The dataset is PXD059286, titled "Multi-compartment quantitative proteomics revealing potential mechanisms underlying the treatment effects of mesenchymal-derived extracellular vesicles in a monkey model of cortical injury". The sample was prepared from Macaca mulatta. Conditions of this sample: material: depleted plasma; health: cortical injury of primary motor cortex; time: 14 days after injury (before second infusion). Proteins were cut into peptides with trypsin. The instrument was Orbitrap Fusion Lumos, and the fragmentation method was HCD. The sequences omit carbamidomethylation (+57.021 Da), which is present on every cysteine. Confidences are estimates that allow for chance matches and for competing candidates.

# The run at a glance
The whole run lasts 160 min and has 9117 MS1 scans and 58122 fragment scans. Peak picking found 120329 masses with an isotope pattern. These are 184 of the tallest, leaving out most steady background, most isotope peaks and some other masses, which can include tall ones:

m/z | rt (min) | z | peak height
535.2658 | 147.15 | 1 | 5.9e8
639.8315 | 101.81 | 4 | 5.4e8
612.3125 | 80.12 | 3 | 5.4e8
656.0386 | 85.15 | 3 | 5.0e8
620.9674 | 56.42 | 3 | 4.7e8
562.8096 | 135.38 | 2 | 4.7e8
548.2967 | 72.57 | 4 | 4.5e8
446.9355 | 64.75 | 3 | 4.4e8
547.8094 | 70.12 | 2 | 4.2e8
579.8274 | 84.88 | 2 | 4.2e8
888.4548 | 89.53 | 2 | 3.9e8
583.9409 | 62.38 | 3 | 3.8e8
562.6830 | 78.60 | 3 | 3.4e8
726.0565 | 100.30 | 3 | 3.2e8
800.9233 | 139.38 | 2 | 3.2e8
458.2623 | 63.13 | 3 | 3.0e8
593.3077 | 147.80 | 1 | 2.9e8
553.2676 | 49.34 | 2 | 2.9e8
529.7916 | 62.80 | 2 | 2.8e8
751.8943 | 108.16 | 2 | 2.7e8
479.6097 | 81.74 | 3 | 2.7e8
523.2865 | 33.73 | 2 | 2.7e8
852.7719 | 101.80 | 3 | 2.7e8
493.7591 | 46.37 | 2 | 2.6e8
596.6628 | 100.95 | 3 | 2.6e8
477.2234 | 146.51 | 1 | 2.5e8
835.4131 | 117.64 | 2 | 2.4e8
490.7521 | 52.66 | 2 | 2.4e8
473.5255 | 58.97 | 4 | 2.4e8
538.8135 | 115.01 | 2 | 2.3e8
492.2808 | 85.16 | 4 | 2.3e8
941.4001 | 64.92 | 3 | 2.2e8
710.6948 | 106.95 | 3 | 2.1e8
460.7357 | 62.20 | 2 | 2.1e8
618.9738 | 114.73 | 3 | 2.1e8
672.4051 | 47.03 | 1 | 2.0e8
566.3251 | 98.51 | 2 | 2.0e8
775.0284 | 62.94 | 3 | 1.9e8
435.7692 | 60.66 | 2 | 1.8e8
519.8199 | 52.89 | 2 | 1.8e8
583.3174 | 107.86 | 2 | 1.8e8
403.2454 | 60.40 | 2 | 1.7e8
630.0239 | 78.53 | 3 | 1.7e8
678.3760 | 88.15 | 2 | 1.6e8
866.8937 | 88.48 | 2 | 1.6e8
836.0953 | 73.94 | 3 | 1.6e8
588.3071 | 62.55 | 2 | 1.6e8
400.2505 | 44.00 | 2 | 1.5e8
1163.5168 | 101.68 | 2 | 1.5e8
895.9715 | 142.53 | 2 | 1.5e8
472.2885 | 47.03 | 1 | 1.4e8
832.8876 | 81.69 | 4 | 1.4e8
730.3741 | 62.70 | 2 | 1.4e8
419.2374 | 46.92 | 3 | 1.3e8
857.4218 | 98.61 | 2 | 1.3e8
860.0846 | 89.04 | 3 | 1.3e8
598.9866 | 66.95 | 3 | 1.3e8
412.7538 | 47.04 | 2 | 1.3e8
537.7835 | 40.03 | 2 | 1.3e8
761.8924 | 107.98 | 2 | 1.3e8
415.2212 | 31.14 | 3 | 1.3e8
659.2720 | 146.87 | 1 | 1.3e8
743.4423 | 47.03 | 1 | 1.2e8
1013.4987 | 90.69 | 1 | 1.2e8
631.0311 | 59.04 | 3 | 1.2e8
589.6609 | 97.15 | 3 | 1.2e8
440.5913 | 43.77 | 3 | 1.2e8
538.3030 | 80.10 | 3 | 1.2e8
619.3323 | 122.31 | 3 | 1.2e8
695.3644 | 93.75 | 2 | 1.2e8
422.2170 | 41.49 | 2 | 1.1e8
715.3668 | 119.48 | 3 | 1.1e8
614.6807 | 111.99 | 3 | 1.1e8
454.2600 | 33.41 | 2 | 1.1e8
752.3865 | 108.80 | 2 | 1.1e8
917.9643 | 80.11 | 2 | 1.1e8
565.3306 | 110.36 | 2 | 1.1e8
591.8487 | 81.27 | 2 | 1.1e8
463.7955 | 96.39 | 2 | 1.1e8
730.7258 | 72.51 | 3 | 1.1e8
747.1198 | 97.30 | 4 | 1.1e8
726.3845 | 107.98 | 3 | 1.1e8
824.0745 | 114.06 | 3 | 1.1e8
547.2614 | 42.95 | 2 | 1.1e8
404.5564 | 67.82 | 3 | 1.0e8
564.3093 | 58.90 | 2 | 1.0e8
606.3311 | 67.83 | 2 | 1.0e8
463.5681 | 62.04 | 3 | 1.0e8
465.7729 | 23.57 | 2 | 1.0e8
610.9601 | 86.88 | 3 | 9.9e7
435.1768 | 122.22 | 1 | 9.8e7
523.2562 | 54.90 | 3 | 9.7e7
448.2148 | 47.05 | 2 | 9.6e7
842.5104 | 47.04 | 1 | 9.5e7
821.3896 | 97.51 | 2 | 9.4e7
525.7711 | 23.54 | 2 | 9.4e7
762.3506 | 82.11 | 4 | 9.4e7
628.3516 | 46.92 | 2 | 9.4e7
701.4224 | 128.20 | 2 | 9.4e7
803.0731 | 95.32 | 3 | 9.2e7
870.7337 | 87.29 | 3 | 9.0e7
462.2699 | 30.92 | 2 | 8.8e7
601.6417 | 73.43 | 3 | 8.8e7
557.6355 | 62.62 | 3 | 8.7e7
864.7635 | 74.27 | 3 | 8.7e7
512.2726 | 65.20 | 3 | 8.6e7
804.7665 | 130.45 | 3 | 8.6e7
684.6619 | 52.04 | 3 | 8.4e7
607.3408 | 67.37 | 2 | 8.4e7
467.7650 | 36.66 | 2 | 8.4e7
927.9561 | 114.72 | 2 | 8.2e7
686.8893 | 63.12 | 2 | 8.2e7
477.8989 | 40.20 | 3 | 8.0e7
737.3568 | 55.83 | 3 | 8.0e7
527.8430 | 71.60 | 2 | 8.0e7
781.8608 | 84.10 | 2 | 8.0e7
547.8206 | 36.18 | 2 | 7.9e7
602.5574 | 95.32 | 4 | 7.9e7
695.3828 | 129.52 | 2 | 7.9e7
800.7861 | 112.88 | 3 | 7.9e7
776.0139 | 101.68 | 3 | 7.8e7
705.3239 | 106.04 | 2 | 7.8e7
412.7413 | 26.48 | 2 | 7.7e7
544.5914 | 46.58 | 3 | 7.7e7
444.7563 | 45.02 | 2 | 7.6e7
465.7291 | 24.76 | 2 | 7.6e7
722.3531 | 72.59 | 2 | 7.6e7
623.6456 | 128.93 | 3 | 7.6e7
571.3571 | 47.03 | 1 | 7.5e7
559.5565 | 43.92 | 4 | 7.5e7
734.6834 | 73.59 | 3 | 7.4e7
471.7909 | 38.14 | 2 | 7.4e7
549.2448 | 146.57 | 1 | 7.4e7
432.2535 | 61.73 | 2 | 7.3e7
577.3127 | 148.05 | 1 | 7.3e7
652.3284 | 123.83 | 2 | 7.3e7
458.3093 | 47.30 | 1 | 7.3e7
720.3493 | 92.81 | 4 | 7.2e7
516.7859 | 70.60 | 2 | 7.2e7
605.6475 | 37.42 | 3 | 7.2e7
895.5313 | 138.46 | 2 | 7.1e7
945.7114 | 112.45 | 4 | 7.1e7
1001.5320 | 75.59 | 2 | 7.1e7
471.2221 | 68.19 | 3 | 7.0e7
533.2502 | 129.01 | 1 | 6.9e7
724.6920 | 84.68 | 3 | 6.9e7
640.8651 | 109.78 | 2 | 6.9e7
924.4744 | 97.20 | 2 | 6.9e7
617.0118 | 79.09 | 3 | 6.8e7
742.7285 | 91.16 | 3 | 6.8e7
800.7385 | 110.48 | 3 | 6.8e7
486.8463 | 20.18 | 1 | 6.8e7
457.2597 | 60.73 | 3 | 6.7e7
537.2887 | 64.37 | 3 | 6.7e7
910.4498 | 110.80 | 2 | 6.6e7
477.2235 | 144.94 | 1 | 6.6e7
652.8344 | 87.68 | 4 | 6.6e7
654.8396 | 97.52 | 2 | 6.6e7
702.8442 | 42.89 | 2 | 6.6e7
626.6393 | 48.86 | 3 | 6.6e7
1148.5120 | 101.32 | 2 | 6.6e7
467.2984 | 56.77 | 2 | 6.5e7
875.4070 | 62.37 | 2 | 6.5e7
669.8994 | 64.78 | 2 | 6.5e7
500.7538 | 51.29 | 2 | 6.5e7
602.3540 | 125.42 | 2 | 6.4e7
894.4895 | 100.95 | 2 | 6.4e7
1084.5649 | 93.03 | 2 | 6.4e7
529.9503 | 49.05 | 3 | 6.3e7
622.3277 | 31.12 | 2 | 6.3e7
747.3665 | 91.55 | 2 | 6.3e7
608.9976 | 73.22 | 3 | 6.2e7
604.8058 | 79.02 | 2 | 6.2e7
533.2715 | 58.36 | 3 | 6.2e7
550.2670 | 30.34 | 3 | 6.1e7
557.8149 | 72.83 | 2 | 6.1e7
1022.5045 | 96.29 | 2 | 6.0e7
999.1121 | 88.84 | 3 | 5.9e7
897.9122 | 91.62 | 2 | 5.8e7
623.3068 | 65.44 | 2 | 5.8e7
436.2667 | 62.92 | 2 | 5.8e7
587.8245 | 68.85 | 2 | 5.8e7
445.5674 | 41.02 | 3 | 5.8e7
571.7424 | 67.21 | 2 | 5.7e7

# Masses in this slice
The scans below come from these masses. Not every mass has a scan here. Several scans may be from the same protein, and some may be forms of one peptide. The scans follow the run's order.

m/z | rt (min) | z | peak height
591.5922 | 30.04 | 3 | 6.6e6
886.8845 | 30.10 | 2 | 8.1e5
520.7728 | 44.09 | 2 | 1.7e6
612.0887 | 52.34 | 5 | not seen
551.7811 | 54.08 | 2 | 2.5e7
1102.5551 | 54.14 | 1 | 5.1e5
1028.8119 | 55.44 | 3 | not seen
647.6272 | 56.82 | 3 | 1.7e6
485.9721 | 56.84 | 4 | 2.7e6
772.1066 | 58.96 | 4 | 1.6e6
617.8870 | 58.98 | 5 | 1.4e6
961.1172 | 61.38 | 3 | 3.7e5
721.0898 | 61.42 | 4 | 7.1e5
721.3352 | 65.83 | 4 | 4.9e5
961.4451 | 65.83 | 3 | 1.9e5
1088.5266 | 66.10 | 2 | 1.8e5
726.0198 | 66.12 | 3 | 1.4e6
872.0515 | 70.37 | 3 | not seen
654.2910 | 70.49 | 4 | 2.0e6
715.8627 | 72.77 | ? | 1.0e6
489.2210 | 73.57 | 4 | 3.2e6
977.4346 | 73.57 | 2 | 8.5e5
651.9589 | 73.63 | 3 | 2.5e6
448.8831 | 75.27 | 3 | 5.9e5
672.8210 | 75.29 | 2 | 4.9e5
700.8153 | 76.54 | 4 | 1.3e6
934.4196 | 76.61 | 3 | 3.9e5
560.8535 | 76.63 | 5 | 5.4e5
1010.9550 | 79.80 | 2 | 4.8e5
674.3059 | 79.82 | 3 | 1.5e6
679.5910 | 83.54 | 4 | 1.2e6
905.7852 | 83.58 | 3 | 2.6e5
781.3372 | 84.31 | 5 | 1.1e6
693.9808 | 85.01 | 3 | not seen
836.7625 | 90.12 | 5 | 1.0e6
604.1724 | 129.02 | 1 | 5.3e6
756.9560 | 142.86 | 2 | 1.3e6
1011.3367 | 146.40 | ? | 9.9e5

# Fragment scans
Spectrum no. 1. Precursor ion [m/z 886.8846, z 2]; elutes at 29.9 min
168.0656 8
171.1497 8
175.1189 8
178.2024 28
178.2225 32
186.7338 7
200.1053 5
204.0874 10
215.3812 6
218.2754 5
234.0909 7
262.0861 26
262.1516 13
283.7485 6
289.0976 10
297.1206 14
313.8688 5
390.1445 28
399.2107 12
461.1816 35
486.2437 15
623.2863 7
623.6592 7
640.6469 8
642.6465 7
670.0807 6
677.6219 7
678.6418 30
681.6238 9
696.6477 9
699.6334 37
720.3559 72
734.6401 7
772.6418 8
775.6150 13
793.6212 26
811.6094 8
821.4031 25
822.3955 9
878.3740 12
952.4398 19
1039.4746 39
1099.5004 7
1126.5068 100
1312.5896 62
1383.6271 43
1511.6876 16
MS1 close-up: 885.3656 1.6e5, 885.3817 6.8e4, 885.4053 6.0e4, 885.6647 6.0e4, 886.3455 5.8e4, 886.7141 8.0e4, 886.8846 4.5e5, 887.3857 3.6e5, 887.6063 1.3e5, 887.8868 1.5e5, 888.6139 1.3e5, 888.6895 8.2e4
Top hit: TCQAWSSMTPHSHSR [near certain, 99%]
Protein: Apolipoprotein(a) (LPA, P14417)
Annotation: y1 = 175.1189; int QA = 200.1053; a2 = 234.0909; b2 = 262.0861; y2 = 262.1516; int CQ = 289.0976; b3 = 390.1445; y3 = 399.2107; b4 = 461.1816; y4 = 486.2437; y6 = 720.3559; y7 = 821.4031; prec-NH3++ = 878.3740; y8 = 952.4398; y9 = 1039.4746; y10 = 1126.5068; y11 = 1312.5896; y12 = 1383.6271; y13 = 1511.6876

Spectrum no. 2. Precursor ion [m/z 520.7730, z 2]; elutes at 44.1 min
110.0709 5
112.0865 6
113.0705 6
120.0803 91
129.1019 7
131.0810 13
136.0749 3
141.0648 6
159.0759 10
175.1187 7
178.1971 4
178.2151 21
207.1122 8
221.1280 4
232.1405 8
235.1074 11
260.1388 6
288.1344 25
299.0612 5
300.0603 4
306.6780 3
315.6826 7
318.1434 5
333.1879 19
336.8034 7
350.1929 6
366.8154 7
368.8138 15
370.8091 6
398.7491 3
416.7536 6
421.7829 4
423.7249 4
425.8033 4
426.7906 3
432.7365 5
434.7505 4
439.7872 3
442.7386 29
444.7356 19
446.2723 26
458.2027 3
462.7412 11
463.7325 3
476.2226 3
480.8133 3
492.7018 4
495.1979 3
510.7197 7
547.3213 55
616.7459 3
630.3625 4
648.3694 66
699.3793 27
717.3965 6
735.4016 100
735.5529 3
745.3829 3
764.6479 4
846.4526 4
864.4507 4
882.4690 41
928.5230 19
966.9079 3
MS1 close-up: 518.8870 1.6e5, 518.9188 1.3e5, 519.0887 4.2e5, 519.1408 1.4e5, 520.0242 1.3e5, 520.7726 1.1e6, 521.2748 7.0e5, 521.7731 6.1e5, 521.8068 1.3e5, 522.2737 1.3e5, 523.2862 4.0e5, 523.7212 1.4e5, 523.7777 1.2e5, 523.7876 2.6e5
Top hit: GTFSTTITGR [near certain, 99%]
Protein: Apolipoprotein(a) (LPA, P14417)
Annotation: Imm-R-NH3 = 112.0865; Imm-F = 120.0803; a2 = 131.0810; b2-H2O = 141.0648; b2 = 159.0759; y1 = 175.1187; int FS-CO = 207.1122; y2 = 232.1405; int FS = 235.1074; b3-H2O = 288.1344; y6-H2O++ = 315.6826; y3 = 333.1879; y8-H2O++ = 432.7365; y4 = 446.2723; y5 = 547.3213; y6-H2O = 630.3625; y6 = 648.3694; y7-H2O = 717.3965; y7 = 735.4016; y8-H2O = 864.4507; y8 = 882.4690

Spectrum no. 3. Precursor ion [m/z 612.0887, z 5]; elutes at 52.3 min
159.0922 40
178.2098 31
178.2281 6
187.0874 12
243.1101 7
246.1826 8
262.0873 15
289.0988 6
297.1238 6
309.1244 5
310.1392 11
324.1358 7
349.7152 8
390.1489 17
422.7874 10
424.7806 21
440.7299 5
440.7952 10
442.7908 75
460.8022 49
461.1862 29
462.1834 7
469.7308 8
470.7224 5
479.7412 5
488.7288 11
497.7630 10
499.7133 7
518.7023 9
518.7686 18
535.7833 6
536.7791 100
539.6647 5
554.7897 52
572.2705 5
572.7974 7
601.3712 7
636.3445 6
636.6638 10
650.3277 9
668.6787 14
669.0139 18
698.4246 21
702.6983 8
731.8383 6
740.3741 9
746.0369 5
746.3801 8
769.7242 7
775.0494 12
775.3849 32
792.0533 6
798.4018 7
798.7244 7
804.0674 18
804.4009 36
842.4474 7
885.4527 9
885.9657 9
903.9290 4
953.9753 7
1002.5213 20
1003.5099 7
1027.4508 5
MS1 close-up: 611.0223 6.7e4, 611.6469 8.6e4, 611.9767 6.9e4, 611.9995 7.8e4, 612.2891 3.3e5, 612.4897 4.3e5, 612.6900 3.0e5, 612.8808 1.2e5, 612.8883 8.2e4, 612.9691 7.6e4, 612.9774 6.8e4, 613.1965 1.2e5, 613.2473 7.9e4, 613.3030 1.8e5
Compared with scan 1, this peptide measures about 1283.65 Da heavier. Shared peaks include scan 1's b2, b3 and b4.
Top hit: TCQAWSSMTPHSHSRTPENYPNAGLVK [very likely, 90%]
Protein: Apolipoprotein(a) (LPA, P14417)
Annotation: Imm-W = 159.0922; int NAG = 243.1101; y2 = 246.1826; b2 = 262.0873; y7++ = 349.7152; b3 = 390.1489; b4 = 461.1862; y6 = 601.3712; y18+++ = 668.6787; y18+++ isotope = 669.0139; y7 = 698.4246; y20+++ = 746.0369; y21+++ = 775.0494; y22+++ = 804.0674; y22+++ isotope = 804.4009; y16++ = 885.4527; y17++ = 953.9753; y18++ = 1002.5213

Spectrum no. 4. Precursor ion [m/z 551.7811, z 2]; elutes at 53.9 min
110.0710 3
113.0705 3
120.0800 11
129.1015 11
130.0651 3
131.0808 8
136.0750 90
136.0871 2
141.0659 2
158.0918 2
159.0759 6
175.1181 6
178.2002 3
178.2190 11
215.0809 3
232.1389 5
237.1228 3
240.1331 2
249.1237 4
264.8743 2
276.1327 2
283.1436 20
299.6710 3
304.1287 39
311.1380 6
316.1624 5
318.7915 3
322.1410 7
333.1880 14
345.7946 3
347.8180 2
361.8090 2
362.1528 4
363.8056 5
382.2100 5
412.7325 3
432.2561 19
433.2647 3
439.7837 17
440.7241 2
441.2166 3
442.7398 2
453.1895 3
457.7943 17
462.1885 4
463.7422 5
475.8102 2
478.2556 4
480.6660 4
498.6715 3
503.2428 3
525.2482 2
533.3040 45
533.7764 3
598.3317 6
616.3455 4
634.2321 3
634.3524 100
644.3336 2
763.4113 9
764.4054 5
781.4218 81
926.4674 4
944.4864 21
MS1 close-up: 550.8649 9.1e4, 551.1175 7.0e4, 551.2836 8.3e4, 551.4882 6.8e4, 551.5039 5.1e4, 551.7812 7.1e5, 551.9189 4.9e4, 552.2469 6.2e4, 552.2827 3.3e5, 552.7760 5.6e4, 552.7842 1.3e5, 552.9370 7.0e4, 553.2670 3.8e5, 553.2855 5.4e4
Top hit: GTYFTTVTGR [near certain, 99%]
Protein: Apolipoprotein(a) (LPA, P14417)
Annotation: Imm-F = 120.0800; a2 = 131.0808; Imm-Y = 136.0750; b2-H2O = 141.0659; y1-NH3 = 158.0918; b2 = 159.0759; y1 = 175.1181; y2 = 232.1389; int FT = 249.1237; int YF-CO = 283.1436; b3-H2O = 304.1287; int YF = 311.1380; y3-NH3 = 316.1624; b3 = 322.1410; y3 = 333.1880; y7-H2O++ = 382.2100; y4 = 432.2561; y8-H2O++ = 463.7422; y5 = 533.3040; y6-H2O = 616.3455; y6 = 634.3524; y7-H2O = 763.4113; y7-NH3 = 764.4054; y7 = 781.4218; y8-H2O = 926.4674; y8 = 944.4864

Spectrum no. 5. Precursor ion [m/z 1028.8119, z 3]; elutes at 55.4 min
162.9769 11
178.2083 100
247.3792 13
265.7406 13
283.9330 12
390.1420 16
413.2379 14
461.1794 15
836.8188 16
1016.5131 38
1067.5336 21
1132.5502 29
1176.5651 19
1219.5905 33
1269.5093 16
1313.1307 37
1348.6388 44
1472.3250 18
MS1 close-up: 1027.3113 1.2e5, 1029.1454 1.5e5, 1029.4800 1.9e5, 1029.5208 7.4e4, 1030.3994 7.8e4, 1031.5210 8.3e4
Top hit: TCQAWSSMTPHSHSRTPENYPNGGLIR [toss-up, 60%]
Protein: Apolipoprotein(a) (LPA, P14417), if the peptide is right
Annotation: b3 = 390.1420; b4 = 461.1794; y18++ = 1016.5131; y20++ = 1132.5502; y22++ = 1219.5905; b11-H2O = 1269.5093

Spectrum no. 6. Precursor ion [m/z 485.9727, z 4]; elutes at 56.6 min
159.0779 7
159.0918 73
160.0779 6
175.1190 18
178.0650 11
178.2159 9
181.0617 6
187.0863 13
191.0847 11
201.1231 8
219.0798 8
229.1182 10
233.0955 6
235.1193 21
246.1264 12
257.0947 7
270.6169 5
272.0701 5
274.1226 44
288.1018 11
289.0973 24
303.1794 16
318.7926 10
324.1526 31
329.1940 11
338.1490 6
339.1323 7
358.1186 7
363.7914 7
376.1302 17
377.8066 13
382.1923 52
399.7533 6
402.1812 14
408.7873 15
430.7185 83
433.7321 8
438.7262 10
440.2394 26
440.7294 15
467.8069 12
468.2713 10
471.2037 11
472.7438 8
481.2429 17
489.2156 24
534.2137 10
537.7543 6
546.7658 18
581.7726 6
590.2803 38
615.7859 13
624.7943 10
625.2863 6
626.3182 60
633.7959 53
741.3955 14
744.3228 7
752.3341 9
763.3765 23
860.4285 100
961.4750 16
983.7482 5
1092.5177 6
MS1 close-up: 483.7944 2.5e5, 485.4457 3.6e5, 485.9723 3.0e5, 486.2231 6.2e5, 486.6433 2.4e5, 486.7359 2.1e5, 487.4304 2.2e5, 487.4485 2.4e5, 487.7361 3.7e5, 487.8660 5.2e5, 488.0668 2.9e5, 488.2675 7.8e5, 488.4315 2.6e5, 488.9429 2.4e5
Top hit: ICQSWSSMTPHWHQR [near certain, 99%]
Protein: Apolipoprotein(a) (LPA, P14417)
Annotation: Imm-W = 159.0918; y1 = 175.1190; int SM-CO = 191.0847; int SM = 219.0798; int MT = 233.0955; int PH = 235.1193; a2 = 246.1264; b2 = 274.1226; int CQ = 289.0973; y2 = 303.1794; int CQS-H2O = 358.1186; int CQS = 376.1302; y5++ = 382.1923; b3 = 402.1812; y6++ = 430.7185; y3 = 440.2394; b4-H2O = 471.2037; y7++ = 481.2429; b4 = 489.2156; y8-H2O++ = 537.7543; y8++ = 546.7658; y9-NH3++ = 581.7726; y9++ = 590.2803; y10-H2O++ = 624.7943; y10-NH3++ = 625.2863; y4 = 626.3182; y10++ = 633.7959; b6-H2O = 744.3228; y5 = 763.3765; y6 = 860.4285; y7 = 961.4750; y8 = 1092.5177

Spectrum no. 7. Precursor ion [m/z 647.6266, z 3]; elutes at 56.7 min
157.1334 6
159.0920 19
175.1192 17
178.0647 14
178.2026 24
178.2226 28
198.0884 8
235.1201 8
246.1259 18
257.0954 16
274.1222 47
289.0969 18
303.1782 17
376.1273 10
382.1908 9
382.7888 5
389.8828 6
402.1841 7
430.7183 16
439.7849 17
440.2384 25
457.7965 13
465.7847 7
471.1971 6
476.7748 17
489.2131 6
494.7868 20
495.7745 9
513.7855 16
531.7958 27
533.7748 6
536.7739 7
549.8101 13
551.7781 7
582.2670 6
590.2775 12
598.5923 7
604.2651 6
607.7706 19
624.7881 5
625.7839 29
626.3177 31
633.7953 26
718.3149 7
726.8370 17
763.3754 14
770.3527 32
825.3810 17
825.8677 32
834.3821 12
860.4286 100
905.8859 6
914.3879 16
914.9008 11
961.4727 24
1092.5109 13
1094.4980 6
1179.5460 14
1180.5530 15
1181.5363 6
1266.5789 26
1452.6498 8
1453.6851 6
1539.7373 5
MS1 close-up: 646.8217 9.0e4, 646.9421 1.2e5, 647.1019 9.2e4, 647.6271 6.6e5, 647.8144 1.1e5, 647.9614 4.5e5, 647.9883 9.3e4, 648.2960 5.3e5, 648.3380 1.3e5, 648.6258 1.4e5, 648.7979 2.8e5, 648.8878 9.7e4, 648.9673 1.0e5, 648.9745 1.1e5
Same neutral mass as scan 6, at another charge and at about the same time. The peaks in common include scan 6's y5, y5++, y6, y6++, y7, y8, y9++ and y10++.
Top hit: ICQSWSSMTPHWHQR [near certain, 99%]
Protein: Apolipoprotein(a) (LPA, P14417)
Annotation: Imm-W = 159.0920; y1 = 175.1192; int PH = 235.1201; a2 = 246.1259; b2 = 274.1222; int CQ = 289.0969; y2 = 303.1782; int CQS = 376.1273; y5++ = 382.1908; b3 = 402.1841; y6++ = 430.7183; y3 = 440.2384; b4-H2O = 471.1971; b4 = 489.2131; y9++ = 590.2775; y10-H2O++ = 624.7881; y4 = 626.3177; y10++ = 633.7953; y11-NH3++ = 718.3149; y11++ = 726.8370; y5 = 763.3754; y12++ = 770.3527; y13-H2O++ = 825.3810; y13-NH3++ = 825.8677; y13++ = 834.3821; y6 = 860.4286; y14-NH3++ = 905.8859; y14++ = 914.3879; y7 = 961.4727; y8 = 1092.5109; y9 = 1179.5460; y9 isotope = 1180.5530; y10 = 1266.5789; y11 = 1452.6498

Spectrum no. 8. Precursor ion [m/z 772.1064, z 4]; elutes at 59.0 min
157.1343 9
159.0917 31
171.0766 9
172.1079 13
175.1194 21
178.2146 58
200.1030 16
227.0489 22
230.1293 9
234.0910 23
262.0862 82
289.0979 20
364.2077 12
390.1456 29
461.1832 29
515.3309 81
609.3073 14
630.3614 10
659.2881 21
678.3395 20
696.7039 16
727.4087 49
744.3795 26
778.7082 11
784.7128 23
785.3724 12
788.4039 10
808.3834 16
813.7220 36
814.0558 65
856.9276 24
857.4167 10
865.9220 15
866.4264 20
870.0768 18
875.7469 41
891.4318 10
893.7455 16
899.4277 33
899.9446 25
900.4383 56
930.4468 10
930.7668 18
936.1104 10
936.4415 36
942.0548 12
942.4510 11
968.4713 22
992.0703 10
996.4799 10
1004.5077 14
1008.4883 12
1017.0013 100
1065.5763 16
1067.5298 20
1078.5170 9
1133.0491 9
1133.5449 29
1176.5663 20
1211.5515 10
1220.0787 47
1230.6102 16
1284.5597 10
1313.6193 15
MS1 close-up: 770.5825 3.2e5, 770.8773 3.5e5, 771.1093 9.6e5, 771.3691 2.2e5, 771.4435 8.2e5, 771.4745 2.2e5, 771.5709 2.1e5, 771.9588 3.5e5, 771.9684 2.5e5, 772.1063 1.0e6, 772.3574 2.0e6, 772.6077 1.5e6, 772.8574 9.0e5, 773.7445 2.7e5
Relative to scan 1, this peptide measures about 1312.64 Da heavier. Recurring here: that scan's b2, b3, b4 and y1.
Top hit: TCQAWSSMTPHSHSRTPENYPN[Deamidated]GGLIR [near certain, 99%]
Protein: Apolipoprotein(a) (LPA, P14417)
Annotation: Imm-W = 159.0917; int QA-CO = 172.1079; y1 = 175.1194; int QA = 200.1030; a2 = 234.0910; b2 = 262.0862; int CQ = 289.0979; y7++ = 364.2077; b3 = 390.1456; b4 = 461.1832; y5 = 515.3309; y6 = 630.3614; y18+++ = 678.3395; y7 = 727.4087; y13++ = 744.3795; y21+++ = 784.7128; y22+++ = 813.7220; y22+++ isotope = 814.0558; y23+++ = 875.7469; y16-NH3++ = 891.4318; y24+++ = 899.4277; y16++ = 899.9446; y17++ = 968.4713; y9 = 1004.5077; y18-NH3++ = 1008.4883; y18++ = 1017.0013; y19++ = 1067.5298; y20++ = 1133.0491; y10 = 1133.5449; y21++ = 1176.5663; y22-NH3++ = 1211.5515; y22++ = 1220.0787; y11 = 1230.6102

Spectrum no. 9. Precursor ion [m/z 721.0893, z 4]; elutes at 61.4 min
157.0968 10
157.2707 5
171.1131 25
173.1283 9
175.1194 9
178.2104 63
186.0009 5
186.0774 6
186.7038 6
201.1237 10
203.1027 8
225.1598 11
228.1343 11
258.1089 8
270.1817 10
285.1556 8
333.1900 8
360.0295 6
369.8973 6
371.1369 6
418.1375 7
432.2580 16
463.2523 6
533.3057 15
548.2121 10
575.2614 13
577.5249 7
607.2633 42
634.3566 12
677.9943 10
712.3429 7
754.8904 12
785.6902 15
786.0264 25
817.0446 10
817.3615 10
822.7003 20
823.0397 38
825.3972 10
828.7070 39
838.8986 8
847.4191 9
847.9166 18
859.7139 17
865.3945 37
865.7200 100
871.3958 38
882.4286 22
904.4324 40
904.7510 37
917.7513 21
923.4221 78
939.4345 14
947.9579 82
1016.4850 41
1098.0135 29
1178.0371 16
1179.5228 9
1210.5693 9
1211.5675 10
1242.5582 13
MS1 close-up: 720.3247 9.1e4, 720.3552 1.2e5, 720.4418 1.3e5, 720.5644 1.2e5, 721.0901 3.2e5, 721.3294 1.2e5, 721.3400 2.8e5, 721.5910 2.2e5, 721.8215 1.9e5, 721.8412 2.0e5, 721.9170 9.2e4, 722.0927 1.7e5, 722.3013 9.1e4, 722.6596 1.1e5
Relative to scan 4, this peptide measures about 1778.78 Da heavier. Recurring here: scan 4's y1, y3, y4, y5 and y6.
Top hit: LGVQECYHSNGQSYRGTYFTTVTGR [near certain, 99%]
Protein: Apolipoprotein(a) (LPA, P14417)
Annotation: int GV = 157.0968; b2 = 171.1131; int TV-CO = 173.1283; y1 = 175.1194; int TV = 201.1237; int TT = 203.1027; int VQ = 228.1343; int QE = 258.1089; b3 = 270.1817; int GVQ = 285.1556; y3 = 333.1900; int QEC = 418.1375; y4 = 432.2580; y5 = 533.3057; y6 = 634.3566; y18+++ = 677.9943; y20+++ = 785.6902; y20+++ isotope = 786.0264; b21+++ = 817.3615; y21+++ = 828.7070; y15-NH3++ = 838.8986; y15++ = 847.4191; y15++ isotope = 847.9166; y22+++ = 871.3958; y16++ = 904.4324; y24+++ = 923.4221; y17++ = 947.9579; y18++ = 1016.4850; y19++ = 1098.0135; y20++ = 1178.0371; y21++ = 1242.5582

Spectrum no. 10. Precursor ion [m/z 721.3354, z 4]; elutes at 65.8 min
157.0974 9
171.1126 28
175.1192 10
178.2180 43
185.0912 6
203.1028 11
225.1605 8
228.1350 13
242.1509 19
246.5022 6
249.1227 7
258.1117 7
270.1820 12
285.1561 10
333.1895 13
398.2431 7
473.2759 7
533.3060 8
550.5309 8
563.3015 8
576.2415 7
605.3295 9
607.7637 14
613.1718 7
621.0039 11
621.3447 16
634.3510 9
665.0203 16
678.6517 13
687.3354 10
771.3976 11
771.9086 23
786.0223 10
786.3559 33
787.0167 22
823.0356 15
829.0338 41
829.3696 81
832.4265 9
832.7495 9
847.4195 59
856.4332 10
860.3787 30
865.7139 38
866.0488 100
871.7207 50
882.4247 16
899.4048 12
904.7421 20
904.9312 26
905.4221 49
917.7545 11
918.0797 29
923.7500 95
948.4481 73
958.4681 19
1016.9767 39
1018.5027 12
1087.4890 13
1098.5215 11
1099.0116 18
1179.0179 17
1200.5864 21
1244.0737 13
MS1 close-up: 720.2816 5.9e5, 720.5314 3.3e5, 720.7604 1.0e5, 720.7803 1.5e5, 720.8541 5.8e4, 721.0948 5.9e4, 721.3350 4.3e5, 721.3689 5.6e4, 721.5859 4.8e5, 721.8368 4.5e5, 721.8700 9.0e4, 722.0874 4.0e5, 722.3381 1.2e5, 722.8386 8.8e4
Compared with scan 9, this peptide measures about 0.98 Da heavier. Shared peaks include scan 9's b2, b3, y1, y3, y5, y6 and y15++. Moved by the same mass, divided by the ion's charge: scan 9's y16++ to 904.9312, y17++ to 948.4481, y18++ to 1016.9767, y19++ to 1098.5215, y20+++ to 786.0223.
Top hit: LGVQECYHSN[Deamidated]GQSYRGTYFTTVTGR [near certain, 98%]
Protein: Apolipoprotein(a) (LPA, P14417)
Annotation: b2 = 171.1126; y1 = 175.1192; b3 = 270.1820; int GVQ = 285.1561; y3 = 333.1895; b4 = 398.2431; y5 = 533.3060; y6 = 634.3510; y20+++ = 786.0223; y21+++ = 829.0338; y21+++ isotope = 829.3696; y15++ = 847.4195; y22+++ = 871.7207; y23+++ = 904.7421; y16++ = 904.9312; y24+++ = 923.7500; y17++ = 948.4481; y18++ = 1016.9767; y19++ = 1098.5215

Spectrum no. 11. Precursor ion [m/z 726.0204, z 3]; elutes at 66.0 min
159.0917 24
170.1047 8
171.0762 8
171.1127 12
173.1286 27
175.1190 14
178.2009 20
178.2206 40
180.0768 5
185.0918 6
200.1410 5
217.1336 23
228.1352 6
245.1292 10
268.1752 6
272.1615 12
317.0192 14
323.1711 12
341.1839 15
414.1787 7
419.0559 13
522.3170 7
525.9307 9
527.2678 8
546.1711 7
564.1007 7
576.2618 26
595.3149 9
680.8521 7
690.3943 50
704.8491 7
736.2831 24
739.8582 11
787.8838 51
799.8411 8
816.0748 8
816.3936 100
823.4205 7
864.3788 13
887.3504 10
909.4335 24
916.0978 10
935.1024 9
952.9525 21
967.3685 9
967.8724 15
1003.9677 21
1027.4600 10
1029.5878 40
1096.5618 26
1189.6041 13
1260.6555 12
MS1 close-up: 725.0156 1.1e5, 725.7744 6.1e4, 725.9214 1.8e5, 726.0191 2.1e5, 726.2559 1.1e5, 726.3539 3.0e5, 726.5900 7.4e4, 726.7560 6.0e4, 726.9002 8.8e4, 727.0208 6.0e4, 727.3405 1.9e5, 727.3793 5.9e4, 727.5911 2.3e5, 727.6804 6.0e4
Top hit: GITSWGPGCACPNKPGVYVR [near certain, 99%]
Protein: Apolipoprotein(a) (LPA, P14417)
Annotation: Imm-W = 159.0917; b2 = 171.1127; y1 = 175.1190; b3 = 272.1615; b4-H2O = 341.1839; b5-H2O = 527.2678; y10++ = 595.3149; y6 = 690.3943; y14++ = 787.8838; y15++ = 816.3936; y16++ = 909.4335; y17++ = 952.9525; y9 = 1029.5878; y10 = 1189.6041; y11 = 1260.6555

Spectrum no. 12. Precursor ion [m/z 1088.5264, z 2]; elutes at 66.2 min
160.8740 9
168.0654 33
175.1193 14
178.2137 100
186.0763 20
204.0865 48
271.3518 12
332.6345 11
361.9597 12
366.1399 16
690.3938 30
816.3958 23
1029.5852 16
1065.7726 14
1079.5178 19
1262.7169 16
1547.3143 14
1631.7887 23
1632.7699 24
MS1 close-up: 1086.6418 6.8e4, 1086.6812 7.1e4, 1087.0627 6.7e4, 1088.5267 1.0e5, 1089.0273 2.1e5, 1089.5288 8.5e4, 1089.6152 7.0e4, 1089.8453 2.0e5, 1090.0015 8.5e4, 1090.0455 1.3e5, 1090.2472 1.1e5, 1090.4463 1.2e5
The same neutral mass as scan 11, in a different charge state and at about the same time. The peaks in common include scan 11's y1, y6, y9 and y15++.
Top hit: GITSWGPGCACPNKPGVYVR [toss-up, 60%]
Protein: Apolipoprotein(a) (LPA, P14417), if the peptide is right
Annotation: y1 = 175.1193; y6 = 690.3938; y15++ = 816.3958; y9 = 1029.5852; prec-H2O++ = 1079.5178; y15 = 1631.7887

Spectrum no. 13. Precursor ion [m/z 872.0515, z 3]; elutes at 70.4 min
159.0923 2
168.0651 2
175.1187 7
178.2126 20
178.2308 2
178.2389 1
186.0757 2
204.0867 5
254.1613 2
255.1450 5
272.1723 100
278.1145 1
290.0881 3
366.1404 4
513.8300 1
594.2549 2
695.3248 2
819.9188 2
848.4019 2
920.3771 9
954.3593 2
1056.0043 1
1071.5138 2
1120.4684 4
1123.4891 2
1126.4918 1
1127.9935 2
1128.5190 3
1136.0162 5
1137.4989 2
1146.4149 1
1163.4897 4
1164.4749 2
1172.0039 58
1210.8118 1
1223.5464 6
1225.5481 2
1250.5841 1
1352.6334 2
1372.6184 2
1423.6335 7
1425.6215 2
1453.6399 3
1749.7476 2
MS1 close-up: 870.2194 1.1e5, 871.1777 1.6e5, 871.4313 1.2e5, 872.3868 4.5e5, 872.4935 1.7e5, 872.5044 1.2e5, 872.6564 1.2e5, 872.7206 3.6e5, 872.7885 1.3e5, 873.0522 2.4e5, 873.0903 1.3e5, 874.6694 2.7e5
Top hit: NYCRNPDAEIRPWCYTMDPR [very likely, 90%]
Protein: Apolipoprotein(a) (LPA, P14417)
Annotation: Imm-W = 159.0923; y1 = 175.1187; y2-H2O = 254.1613; y2-NH3 = 255.1450; y2 = 272.1723; b2 = 278.1145; b4 = 594.2549; b11++ = 695.3248; b7 = 920.3771; b9 = 1120.4684; b18-NH3++ = 1163.4897; b18++ = 1172.0039; y19++ = 1250.5841; b11-NH3 = 1372.6184

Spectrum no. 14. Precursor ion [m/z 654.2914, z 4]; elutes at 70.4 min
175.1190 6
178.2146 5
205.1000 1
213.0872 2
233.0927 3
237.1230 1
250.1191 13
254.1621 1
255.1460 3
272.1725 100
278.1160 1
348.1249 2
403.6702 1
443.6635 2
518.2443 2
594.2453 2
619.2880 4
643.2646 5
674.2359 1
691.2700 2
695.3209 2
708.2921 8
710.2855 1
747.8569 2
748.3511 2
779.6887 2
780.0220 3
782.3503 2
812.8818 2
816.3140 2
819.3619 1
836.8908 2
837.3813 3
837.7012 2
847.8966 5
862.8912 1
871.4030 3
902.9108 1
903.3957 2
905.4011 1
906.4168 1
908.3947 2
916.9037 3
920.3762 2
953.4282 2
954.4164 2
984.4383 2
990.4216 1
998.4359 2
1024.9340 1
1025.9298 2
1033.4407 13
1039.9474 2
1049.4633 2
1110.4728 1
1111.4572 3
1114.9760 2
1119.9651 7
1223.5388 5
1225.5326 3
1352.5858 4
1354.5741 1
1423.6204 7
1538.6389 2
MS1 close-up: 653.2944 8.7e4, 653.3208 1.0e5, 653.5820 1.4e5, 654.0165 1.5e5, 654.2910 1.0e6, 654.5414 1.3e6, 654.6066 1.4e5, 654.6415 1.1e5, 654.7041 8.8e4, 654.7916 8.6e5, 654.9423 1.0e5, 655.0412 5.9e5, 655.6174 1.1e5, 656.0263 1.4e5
Same neutral mass as scan 13, in a different charge state and at about the same time. The peaks in common include scan 13's b2, b4, b7, b11++, y1 and y2.
Top hit: NYCRNPDAEIRPWCYTMDPR [near certain, 99%]
Protein: Apolipoprotein(a) (LPA, P14417)
Annotation: y1 = 175.1190; int PD = 213.0872; a2 = 250.1191; y2-H2O = 254.1621; y2-NH3 = 255.1460; y2 = 272.1725; b2 = 278.1160; int TMD = 348.1249; y4 = 518.2443; b4 = 594.2453; y5 = 619.2880; b5-NH3 = 691.2700; b11++ = 695.3209; b5 = 708.2921; y11++ = 747.8569; y18+++ = 779.6887; y18+++ isotope = 780.0220; y6 = 782.3503; b13++ = 836.8908; y13++ = 847.8966; y14++ = 905.4011; b14-NH3++ = 908.3947; b14++ = 916.9037; b7 = 920.3762; b15++ = 998.4359; b16-H2O++ = 1039.9474; y9 = 1225.5326

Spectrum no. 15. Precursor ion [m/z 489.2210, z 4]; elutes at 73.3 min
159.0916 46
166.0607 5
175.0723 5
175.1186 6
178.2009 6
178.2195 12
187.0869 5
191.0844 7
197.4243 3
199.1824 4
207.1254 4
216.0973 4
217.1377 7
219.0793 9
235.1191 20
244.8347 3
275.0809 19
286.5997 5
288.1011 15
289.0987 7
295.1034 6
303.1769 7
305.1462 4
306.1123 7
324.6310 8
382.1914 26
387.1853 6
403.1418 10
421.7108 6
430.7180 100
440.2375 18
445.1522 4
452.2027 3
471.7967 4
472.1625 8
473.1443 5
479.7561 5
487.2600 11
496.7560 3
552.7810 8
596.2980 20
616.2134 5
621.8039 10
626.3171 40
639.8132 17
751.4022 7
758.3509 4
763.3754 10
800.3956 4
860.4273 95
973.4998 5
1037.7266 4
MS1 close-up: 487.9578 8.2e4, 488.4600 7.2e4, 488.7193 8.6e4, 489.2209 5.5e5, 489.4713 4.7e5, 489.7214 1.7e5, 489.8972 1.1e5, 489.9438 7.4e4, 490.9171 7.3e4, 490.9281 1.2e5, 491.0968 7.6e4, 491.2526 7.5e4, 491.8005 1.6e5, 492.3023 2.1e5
Top hit: NCQSWSSMIPHWHQR [near certain, 99%]
Protein: Apolipoprotein(a) (LPA, P14417)
Annotation: Imm-W = 159.0916; int SS = 175.0723; y1 = 175.1186; int SM-CO = 191.0844; int PH-CO = 207.1254; int QS = 216.0973; int SM = 219.0793; int PH = 235.1191; b2 = 275.0809; int SSM-H2O = 288.1011; int CQ = 289.0987; y2 = 303.1769; y4-NH3++ = 305.1462; int SSM = 306.1123; y5++ = 382.1914; b3 = 403.1418; y6++ = 430.7180; y3 = 440.2375; int WHQ = 452.2027; b4-H2O = 472.1625; b4-NH3 = 473.1443; y7++ = 487.2600; y8++ = 552.7810; y9++ = 596.2980; y4 = 626.3171; y10++ = 639.8132; y5 = 763.3754; y6 = 860.4273

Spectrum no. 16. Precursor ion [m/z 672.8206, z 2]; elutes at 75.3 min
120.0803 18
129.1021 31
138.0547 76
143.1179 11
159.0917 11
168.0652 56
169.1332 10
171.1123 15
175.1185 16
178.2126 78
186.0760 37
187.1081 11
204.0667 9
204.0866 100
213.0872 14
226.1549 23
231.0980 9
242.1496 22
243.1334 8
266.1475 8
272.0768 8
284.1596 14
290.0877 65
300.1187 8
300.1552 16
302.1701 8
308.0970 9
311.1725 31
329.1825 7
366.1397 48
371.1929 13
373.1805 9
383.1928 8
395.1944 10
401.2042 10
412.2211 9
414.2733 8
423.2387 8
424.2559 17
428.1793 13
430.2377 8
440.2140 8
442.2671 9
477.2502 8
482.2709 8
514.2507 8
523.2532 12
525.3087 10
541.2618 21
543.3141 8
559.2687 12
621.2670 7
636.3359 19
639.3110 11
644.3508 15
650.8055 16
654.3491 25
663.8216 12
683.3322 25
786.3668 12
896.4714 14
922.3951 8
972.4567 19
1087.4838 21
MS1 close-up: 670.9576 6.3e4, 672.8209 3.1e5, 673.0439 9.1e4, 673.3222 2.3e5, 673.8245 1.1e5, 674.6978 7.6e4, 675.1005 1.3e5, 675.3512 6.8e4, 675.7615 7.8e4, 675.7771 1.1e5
Top hit: TRDWFSETFR [very likely, 90%]
Protein: Apolipoprotein C-I, basic form (APOC1B, H9FNA4) (or a close relative)
Annotation: Imm-F = 120.0803; Imm-W = 159.0917; y1 = 175.1185; b3 = 373.1805; y3 = 423.2387; b4-H2O = 541.2618; b4 = 559.2687; y5 = 639.3110; prec-H2O++ = 663.8216; y6 = 786.3668; b7 = 922.3951; y7 = 972.4567; y8 = 1087.4838

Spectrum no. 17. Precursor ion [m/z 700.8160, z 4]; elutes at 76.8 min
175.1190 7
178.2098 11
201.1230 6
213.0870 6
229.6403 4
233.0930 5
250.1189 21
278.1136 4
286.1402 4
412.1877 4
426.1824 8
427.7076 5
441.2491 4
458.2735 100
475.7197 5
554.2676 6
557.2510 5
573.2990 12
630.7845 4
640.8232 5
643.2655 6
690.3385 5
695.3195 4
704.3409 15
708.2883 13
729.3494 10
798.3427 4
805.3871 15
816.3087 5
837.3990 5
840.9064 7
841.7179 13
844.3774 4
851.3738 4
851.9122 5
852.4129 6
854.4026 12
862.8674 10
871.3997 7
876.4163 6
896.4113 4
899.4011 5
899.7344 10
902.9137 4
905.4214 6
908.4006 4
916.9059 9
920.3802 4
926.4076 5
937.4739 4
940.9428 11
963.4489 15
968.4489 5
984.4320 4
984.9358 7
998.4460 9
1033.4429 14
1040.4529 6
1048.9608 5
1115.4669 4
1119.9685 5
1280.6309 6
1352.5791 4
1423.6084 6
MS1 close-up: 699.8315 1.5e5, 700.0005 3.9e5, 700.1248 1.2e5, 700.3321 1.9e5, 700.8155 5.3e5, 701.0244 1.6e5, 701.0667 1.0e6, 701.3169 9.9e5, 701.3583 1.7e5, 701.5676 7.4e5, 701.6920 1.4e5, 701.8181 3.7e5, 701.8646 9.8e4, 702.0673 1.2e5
Top hit: NYCRNPDAEIRPWCYTMDPSVR [near certain, 99%]
Protein: Apolipoprotein(a) (LPA, P14417)
Annotation: y1 = 175.1190; int PD = 213.0870; y4++ = 229.6403; a2 = 250.1189; b2 = 278.1136; y4-NH3 = 441.2491; y4 = 458.2735; y8-H2O++ = 475.7197; y5 = 573.2990; b11++ = 695.3195; y6 = 704.3409; b5 = 708.2883; y7 = 805.3871; y13++ = 840.9064; y20+++ = 841.7179; y14-H2O++ = 896.4113; y14++ = 905.4214; b14++ = 916.9059; y15++ = 940.9428; y8 = 968.4489; b16-NH3++ = 1040.4529; b16++ = 1048.9608

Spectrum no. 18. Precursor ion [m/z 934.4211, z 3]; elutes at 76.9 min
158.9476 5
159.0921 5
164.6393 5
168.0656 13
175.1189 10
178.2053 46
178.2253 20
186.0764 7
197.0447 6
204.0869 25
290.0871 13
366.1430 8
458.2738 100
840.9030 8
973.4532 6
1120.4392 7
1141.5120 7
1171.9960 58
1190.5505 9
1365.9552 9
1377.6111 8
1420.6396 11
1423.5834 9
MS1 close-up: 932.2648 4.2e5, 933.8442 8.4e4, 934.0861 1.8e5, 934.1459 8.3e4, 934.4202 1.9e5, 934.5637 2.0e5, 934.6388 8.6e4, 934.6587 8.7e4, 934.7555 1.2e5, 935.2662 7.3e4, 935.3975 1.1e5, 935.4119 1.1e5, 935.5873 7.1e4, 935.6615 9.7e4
Top hit: NYCRNPDAEIRPWCYTMDPSVR as its M+1 isotope [toss-up, 60%]
Protein: Apolipoprotein(a) (LPA, P14417), if the peptide is right
Annotation: Imm-W = 159.0921; y1 = 175.1189; y4 = 458.2738; y13++ = 840.9030; b9 = 1120.4392; b18++ = 1171.9960

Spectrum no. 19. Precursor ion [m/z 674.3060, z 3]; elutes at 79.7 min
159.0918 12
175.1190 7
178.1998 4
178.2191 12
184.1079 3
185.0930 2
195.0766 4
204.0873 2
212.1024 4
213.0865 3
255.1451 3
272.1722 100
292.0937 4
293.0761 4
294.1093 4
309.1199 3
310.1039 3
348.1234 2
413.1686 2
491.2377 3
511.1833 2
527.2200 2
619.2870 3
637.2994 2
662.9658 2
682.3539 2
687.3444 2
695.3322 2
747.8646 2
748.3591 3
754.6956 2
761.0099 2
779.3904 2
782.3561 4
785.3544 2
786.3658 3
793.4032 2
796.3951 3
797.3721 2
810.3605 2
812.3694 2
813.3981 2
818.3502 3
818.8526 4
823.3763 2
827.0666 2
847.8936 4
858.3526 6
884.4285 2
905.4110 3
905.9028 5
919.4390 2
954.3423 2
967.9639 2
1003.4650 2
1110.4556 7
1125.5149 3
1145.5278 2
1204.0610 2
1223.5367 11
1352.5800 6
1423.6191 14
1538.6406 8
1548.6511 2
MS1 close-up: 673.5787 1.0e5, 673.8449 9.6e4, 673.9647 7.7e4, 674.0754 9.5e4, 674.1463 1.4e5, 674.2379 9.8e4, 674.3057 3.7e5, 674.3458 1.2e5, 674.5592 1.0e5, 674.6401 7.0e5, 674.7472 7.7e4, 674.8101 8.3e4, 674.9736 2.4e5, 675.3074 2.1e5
Compared with scan 13, this peptide measures about 593.24 Da lighter. Recurring here: scan 13's y1 and y2. Shifted by that mass: scan 13's b9 to 527.2200 (b5 here).
Top hit: NPDAEIRPWCYTMDPR [near certain, 99%]
Protein: Apolipoprotein(a) (LPA, P14417)
Annotation: Imm-W = 159.0918; y1 = 175.1190; a2 = 184.1079; int PD-CO = 185.0930; b2-NH3 = 195.0766; b2 = 212.1024; int PD = 213.0865; y2-NH3 = 255.1451; y2 = 272.1722; b3-H2O = 309.1199; b3-NH3 = 310.1039; int TMD = 348.1234; int PDAE = 413.1686; int YTMD = 511.1833; b5 = 527.2200; y5 = 619.2870; int PDAEIR = 682.3539; y11++ = 747.8646; y6 = 782.3561; b7 = 796.3951; y12++ = 812.3694; y13++ = 847.8936; y14++ = 905.4110; y8-H2O = 1110.4556

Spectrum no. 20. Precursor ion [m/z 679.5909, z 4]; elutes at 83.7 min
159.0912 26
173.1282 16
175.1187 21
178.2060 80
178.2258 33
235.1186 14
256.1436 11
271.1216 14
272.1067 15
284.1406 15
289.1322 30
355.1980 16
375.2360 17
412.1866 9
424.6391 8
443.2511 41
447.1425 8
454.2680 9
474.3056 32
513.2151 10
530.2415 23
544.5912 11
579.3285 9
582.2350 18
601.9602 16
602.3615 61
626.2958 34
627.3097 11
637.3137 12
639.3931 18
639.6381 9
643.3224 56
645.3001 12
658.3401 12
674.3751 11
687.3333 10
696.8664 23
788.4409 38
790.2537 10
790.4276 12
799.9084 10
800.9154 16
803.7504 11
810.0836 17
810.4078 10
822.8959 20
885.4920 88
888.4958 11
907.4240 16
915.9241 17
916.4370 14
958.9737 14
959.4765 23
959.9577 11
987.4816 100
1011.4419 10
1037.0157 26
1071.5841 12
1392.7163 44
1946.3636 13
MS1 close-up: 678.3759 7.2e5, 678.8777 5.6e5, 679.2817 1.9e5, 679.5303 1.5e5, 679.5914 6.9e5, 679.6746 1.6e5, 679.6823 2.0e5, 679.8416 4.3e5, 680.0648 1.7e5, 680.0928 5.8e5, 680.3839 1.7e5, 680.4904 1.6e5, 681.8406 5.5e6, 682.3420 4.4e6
Top hit: KCPGSIVGGCVAHPHSWPWQVSLR [near certain, 99%]
Protein: Apolipoprotein(a) (LPA, P14417)
Annotation: Imm-W = 159.0912; y1 = 175.1187; int HP = 235.1186; int WP-CO = 256.1436; b2-H2O = 271.1216; b2-NH3 = 272.1067; int WP = 284.1406; b2 = 289.1322; int PGSI = 355.1980; y3 = 375.2360; y7++ = 443.2511; int PGSIV = 454.2680; y4 = 474.3056; b5-NH3 = 513.2151; b5 = 530.2415; y5 = 602.3615; b6-NH3 = 626.2958; y16+++ = 639.6381; b6 = 643.3224; y11++ = 696.8664; y6 = 788.4409; y13++ = 800.9154; b16++ = 822.8959; y7 = 885.4920; b17-NH3++ = 907.4240; b17++ = 915.9241; y16++ = 958.9737; y16++ isotope = 959.4765; y17++ = 987.4816; y18++ = 1037.0157; y8 = 1071.5841; y11 = 1392.7163

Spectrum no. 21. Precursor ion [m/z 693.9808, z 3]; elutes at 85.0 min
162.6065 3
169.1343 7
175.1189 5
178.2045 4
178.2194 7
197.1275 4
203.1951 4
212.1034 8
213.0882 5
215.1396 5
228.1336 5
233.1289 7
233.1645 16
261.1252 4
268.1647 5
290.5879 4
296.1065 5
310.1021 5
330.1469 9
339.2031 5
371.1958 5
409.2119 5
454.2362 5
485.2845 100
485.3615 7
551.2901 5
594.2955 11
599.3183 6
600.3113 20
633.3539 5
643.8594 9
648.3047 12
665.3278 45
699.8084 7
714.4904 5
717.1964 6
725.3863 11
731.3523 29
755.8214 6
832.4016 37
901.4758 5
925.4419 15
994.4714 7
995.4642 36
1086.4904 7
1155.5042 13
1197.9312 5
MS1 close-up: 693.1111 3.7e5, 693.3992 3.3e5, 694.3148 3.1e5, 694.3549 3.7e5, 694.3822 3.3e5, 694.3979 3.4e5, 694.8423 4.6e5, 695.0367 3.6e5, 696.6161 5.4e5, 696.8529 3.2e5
Top hit: NPDPVAAPYCYTMDPNVR [near certain, 99%]
Protein: Apolipoprotein(a) (LPA, P14417)
Annotation: int PV-CO = 169.1343; y1 = 175.1189; int PV = 197.1275; b2 = 212.1034; int PD = 213.0882; int PY-CO = 233.1289; int PY = 261.1252; int PVA = 268.1647; b3-NH3 = 310.1021; int PVAA = 339.2031; int PDPV = 409.2119; y4 = 485.2845; b6 = 594.2955; int PVAAPY = 599.3183; y5 = 600.3113; b7-NH3 = 648.3047; b7 = 665.3278; y6 = 731.3523; y7 = 832.4016; b9 = 925.4419; y8 = 995.4642; y9 = 1155.5042

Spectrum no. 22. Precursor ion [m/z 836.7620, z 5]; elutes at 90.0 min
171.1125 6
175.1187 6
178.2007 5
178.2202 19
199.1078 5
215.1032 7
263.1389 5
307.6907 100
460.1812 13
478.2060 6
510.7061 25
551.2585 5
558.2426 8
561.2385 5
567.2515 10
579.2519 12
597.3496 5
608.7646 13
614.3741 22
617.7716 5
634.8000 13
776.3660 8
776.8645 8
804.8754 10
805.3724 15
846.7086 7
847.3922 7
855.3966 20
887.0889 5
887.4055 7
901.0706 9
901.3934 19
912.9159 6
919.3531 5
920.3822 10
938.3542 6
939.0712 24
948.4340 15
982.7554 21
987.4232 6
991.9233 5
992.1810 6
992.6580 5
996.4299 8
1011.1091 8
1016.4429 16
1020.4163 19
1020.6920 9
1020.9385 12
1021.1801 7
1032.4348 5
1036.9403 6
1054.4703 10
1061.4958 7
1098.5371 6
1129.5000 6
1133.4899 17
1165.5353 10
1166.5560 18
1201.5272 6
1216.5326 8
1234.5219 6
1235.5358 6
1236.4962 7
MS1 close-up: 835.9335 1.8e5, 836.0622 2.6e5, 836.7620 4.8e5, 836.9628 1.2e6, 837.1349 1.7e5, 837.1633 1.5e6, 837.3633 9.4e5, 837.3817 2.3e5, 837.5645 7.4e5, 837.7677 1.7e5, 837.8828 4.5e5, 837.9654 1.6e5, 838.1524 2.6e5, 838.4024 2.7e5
Top hit: TPENHPNDDLTMNYCRNPDADTGPWCFTMDPSVRR [near certain, 99%]
Protein: Apolipoprotein(a) (LPA, P14417)
Annotation: a2 = 171.1125; y1 = 175.1187; b2 = 199.1078; y5++ = 307.6907; int PENH = 478.2060; b9++ = 510.7061; a5 = 551.2585; b10-H2O++ = 558.2426; b5-H2O = 561.2385; b10++ = 567.2515; b5 = 579.2519; y5-NH3 = 597.3496; b11-H2O++ = 608.7646; y5 = 614.3741; b11++ = 617.7716; y10++ = 634.8000; y12++ = 776.3660; y12++ isotope = 776.8645; y13++ = 804.8754; y13++ isotope = 805.3724; y21+++ = 846.7086; y14++ = 855.3966; y22+++ = 901.0706; y15++ = 912.9159; y23+++ = 939.0712; y16++ = 948.4340; y24+++ = 982.7554; y25+++ = 1016.4429; b9 = 1020.4163; b17++ = 1036.9403; y18++ = 1054.4703; b10 = 1133.4899; b11-H2O = 1216.5326; b11 = 1234.5219; b11 isotope = 1235.5358

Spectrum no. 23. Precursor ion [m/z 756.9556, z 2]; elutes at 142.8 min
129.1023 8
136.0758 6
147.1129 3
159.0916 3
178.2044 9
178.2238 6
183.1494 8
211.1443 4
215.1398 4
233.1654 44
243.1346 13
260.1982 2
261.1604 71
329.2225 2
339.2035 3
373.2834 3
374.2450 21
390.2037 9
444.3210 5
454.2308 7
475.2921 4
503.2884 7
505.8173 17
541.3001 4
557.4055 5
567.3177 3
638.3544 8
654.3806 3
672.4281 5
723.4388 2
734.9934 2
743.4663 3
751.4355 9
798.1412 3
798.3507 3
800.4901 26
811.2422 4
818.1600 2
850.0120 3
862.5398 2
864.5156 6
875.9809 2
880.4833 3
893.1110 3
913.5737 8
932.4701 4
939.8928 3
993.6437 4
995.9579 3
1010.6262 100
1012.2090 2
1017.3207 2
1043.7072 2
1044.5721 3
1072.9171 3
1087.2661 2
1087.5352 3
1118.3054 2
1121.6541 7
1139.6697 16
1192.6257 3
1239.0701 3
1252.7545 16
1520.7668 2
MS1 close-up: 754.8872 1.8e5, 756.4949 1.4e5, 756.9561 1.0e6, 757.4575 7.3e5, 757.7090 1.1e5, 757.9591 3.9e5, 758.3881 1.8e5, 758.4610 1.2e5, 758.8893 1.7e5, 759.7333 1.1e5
Top hit: LFLEPIGADIALLK [near certain, 99%]
Protein: Apolipoprotein(a) (LPA, P14417)
Annotation: y1-H2O = 129.1023; y1 = 147.1129; int PI-CO = 183.1494; int PI = 211.1443; int LE-CO = 215.1398; a2 = 233.1654; int LE = 243.1346; y2 = 260.1982; b2 = 261.1604; int PIGA = 339.2035; y3 = 373.2834; b3 = 374.2450; int FLE = 390.2037; y4 = 444.3210; int PIGAD = 454.2308; a4 = 475.2921; b4 = 503.2884; y10++ = 505.8173; y5 = 557.4055; int PIGADI = 567.3177; y6 = 672.4281; y7 = 743.4663; y8 = 800.4901; y9 = 913.5737; y10 = 1010.6262; y11-H2O = 1121.6541; y11 = 1139.6697; y12 = 1252.7545

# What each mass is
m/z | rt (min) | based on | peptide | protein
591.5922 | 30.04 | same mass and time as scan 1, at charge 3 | TCQAWSSMTPHSHSR | LPA
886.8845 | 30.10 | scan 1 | TCQAWSSMTPHSHSR | LPA
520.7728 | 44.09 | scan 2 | GTFSTTITGR | LPA
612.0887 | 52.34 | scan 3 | TCQAWSSMTPHSHSRTPENYPNAGLVK | LPA
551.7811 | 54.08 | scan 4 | GTYFTTVTGR | LPA
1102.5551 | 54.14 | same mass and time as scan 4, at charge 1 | GTYFTTVTGR | LPA
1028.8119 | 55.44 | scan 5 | TCQAWSSMTPHSHSRTPENYPNGGLIR (uncertain) | LPA, if the peptide is right
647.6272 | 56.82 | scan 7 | ICQSWSSMTPHWHQR | LPA
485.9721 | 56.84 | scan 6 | ICQSWSSMTPHWHQR | LPA
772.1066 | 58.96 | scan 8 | TCQAWSSMTPHSHSRTPENYPN[Deamidated]GGLIR | LPA
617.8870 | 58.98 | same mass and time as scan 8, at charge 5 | TCQAWSSMTPHSHSRTPENYPN[Deamidated]GGLIR | LPA
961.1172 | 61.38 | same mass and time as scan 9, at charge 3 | LGVQECYHSNGQSYRGTYFTTVTGR | LPA
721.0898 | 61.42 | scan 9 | LGVQECYHSNGQSYRGTYFTTVTGR | LPA
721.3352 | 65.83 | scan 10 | LGVQECYHSN[Deamidated]GQSYRGTYFTTVTGR | LPA
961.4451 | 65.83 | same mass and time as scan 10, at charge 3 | LGVQECYHSN[Deamidated]GQSYRGTYFTTVTGR | LPA
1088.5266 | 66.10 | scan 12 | GITSWGPGCACPNKPGVYVR (uncertain) | LPA, if the peptide is right
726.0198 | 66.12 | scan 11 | GITSWGPGCACPNKPGVYVR | LPA
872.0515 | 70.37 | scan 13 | NYCRNPDAEIRPWCYTMDPR | LPA
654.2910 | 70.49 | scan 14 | NYCRNPDAEIRPWCYTMDPR | LPA
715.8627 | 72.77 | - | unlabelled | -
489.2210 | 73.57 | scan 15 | NCQSWSSMIPHWHQR | LPA
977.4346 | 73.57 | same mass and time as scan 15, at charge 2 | NCQSWSSMIPHWHQR | LPA
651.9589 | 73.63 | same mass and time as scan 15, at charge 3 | NCQSWSSMIPHWHQR | LPA
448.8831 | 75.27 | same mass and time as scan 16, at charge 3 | TRDWFSETFR | APOC1B (or a close relative)
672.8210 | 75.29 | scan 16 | TRDWFSETFR | APOC1B (or a close relative)
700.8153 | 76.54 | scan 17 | NYCRNPDAEIRPWCYTMDPSVR | LPA
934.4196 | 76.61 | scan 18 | NYCRNPDAEIRPWCYTMDPSVR as its M+1 isotope (uncertain) | LPA, if the peptide is right
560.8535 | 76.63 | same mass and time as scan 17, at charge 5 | NYCRNPDAEIRPWCYTMDPSVR | LPA
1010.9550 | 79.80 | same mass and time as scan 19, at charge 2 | NPDAEIRPWCYTMDPR | LPA
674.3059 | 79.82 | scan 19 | NPDAEIRPWCYTMDPR | LPA
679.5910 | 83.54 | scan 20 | KCPGSIVGGCVAHPHSWPWQVSLR | LPA
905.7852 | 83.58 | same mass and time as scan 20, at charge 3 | KCPGSIVGGCVAHPHSWPWQVSLR | LPA
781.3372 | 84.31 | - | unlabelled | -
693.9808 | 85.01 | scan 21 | NPDPVAAPYCYTMDPNVR | LPA
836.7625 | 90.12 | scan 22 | TPENHPNDDLTMNYCRNPDADTGPWCFTMDPSVRR | LPA
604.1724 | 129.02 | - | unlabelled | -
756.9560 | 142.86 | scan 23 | LFLEPIGADIALLK | LPA
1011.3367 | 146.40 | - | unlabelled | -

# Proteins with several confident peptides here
- Scans 1, 2, 3, 4, 6, 7, 8, 9, 10, 11, 13, 14, 15, 17, 19, 20, 21, 22 and 23: 16 peptides of Apolipoprotein(a) (LPA, P14417). These scans cover residues 60-96, 101-118, 387-438, 553-574, 746-760, 773-792, 850-859, 974-988, 1103-1137, 1186-1209, 1267-1280 and 1386-1405 of its 1420 residues. Scans 5, 12 and 18 may belong here too.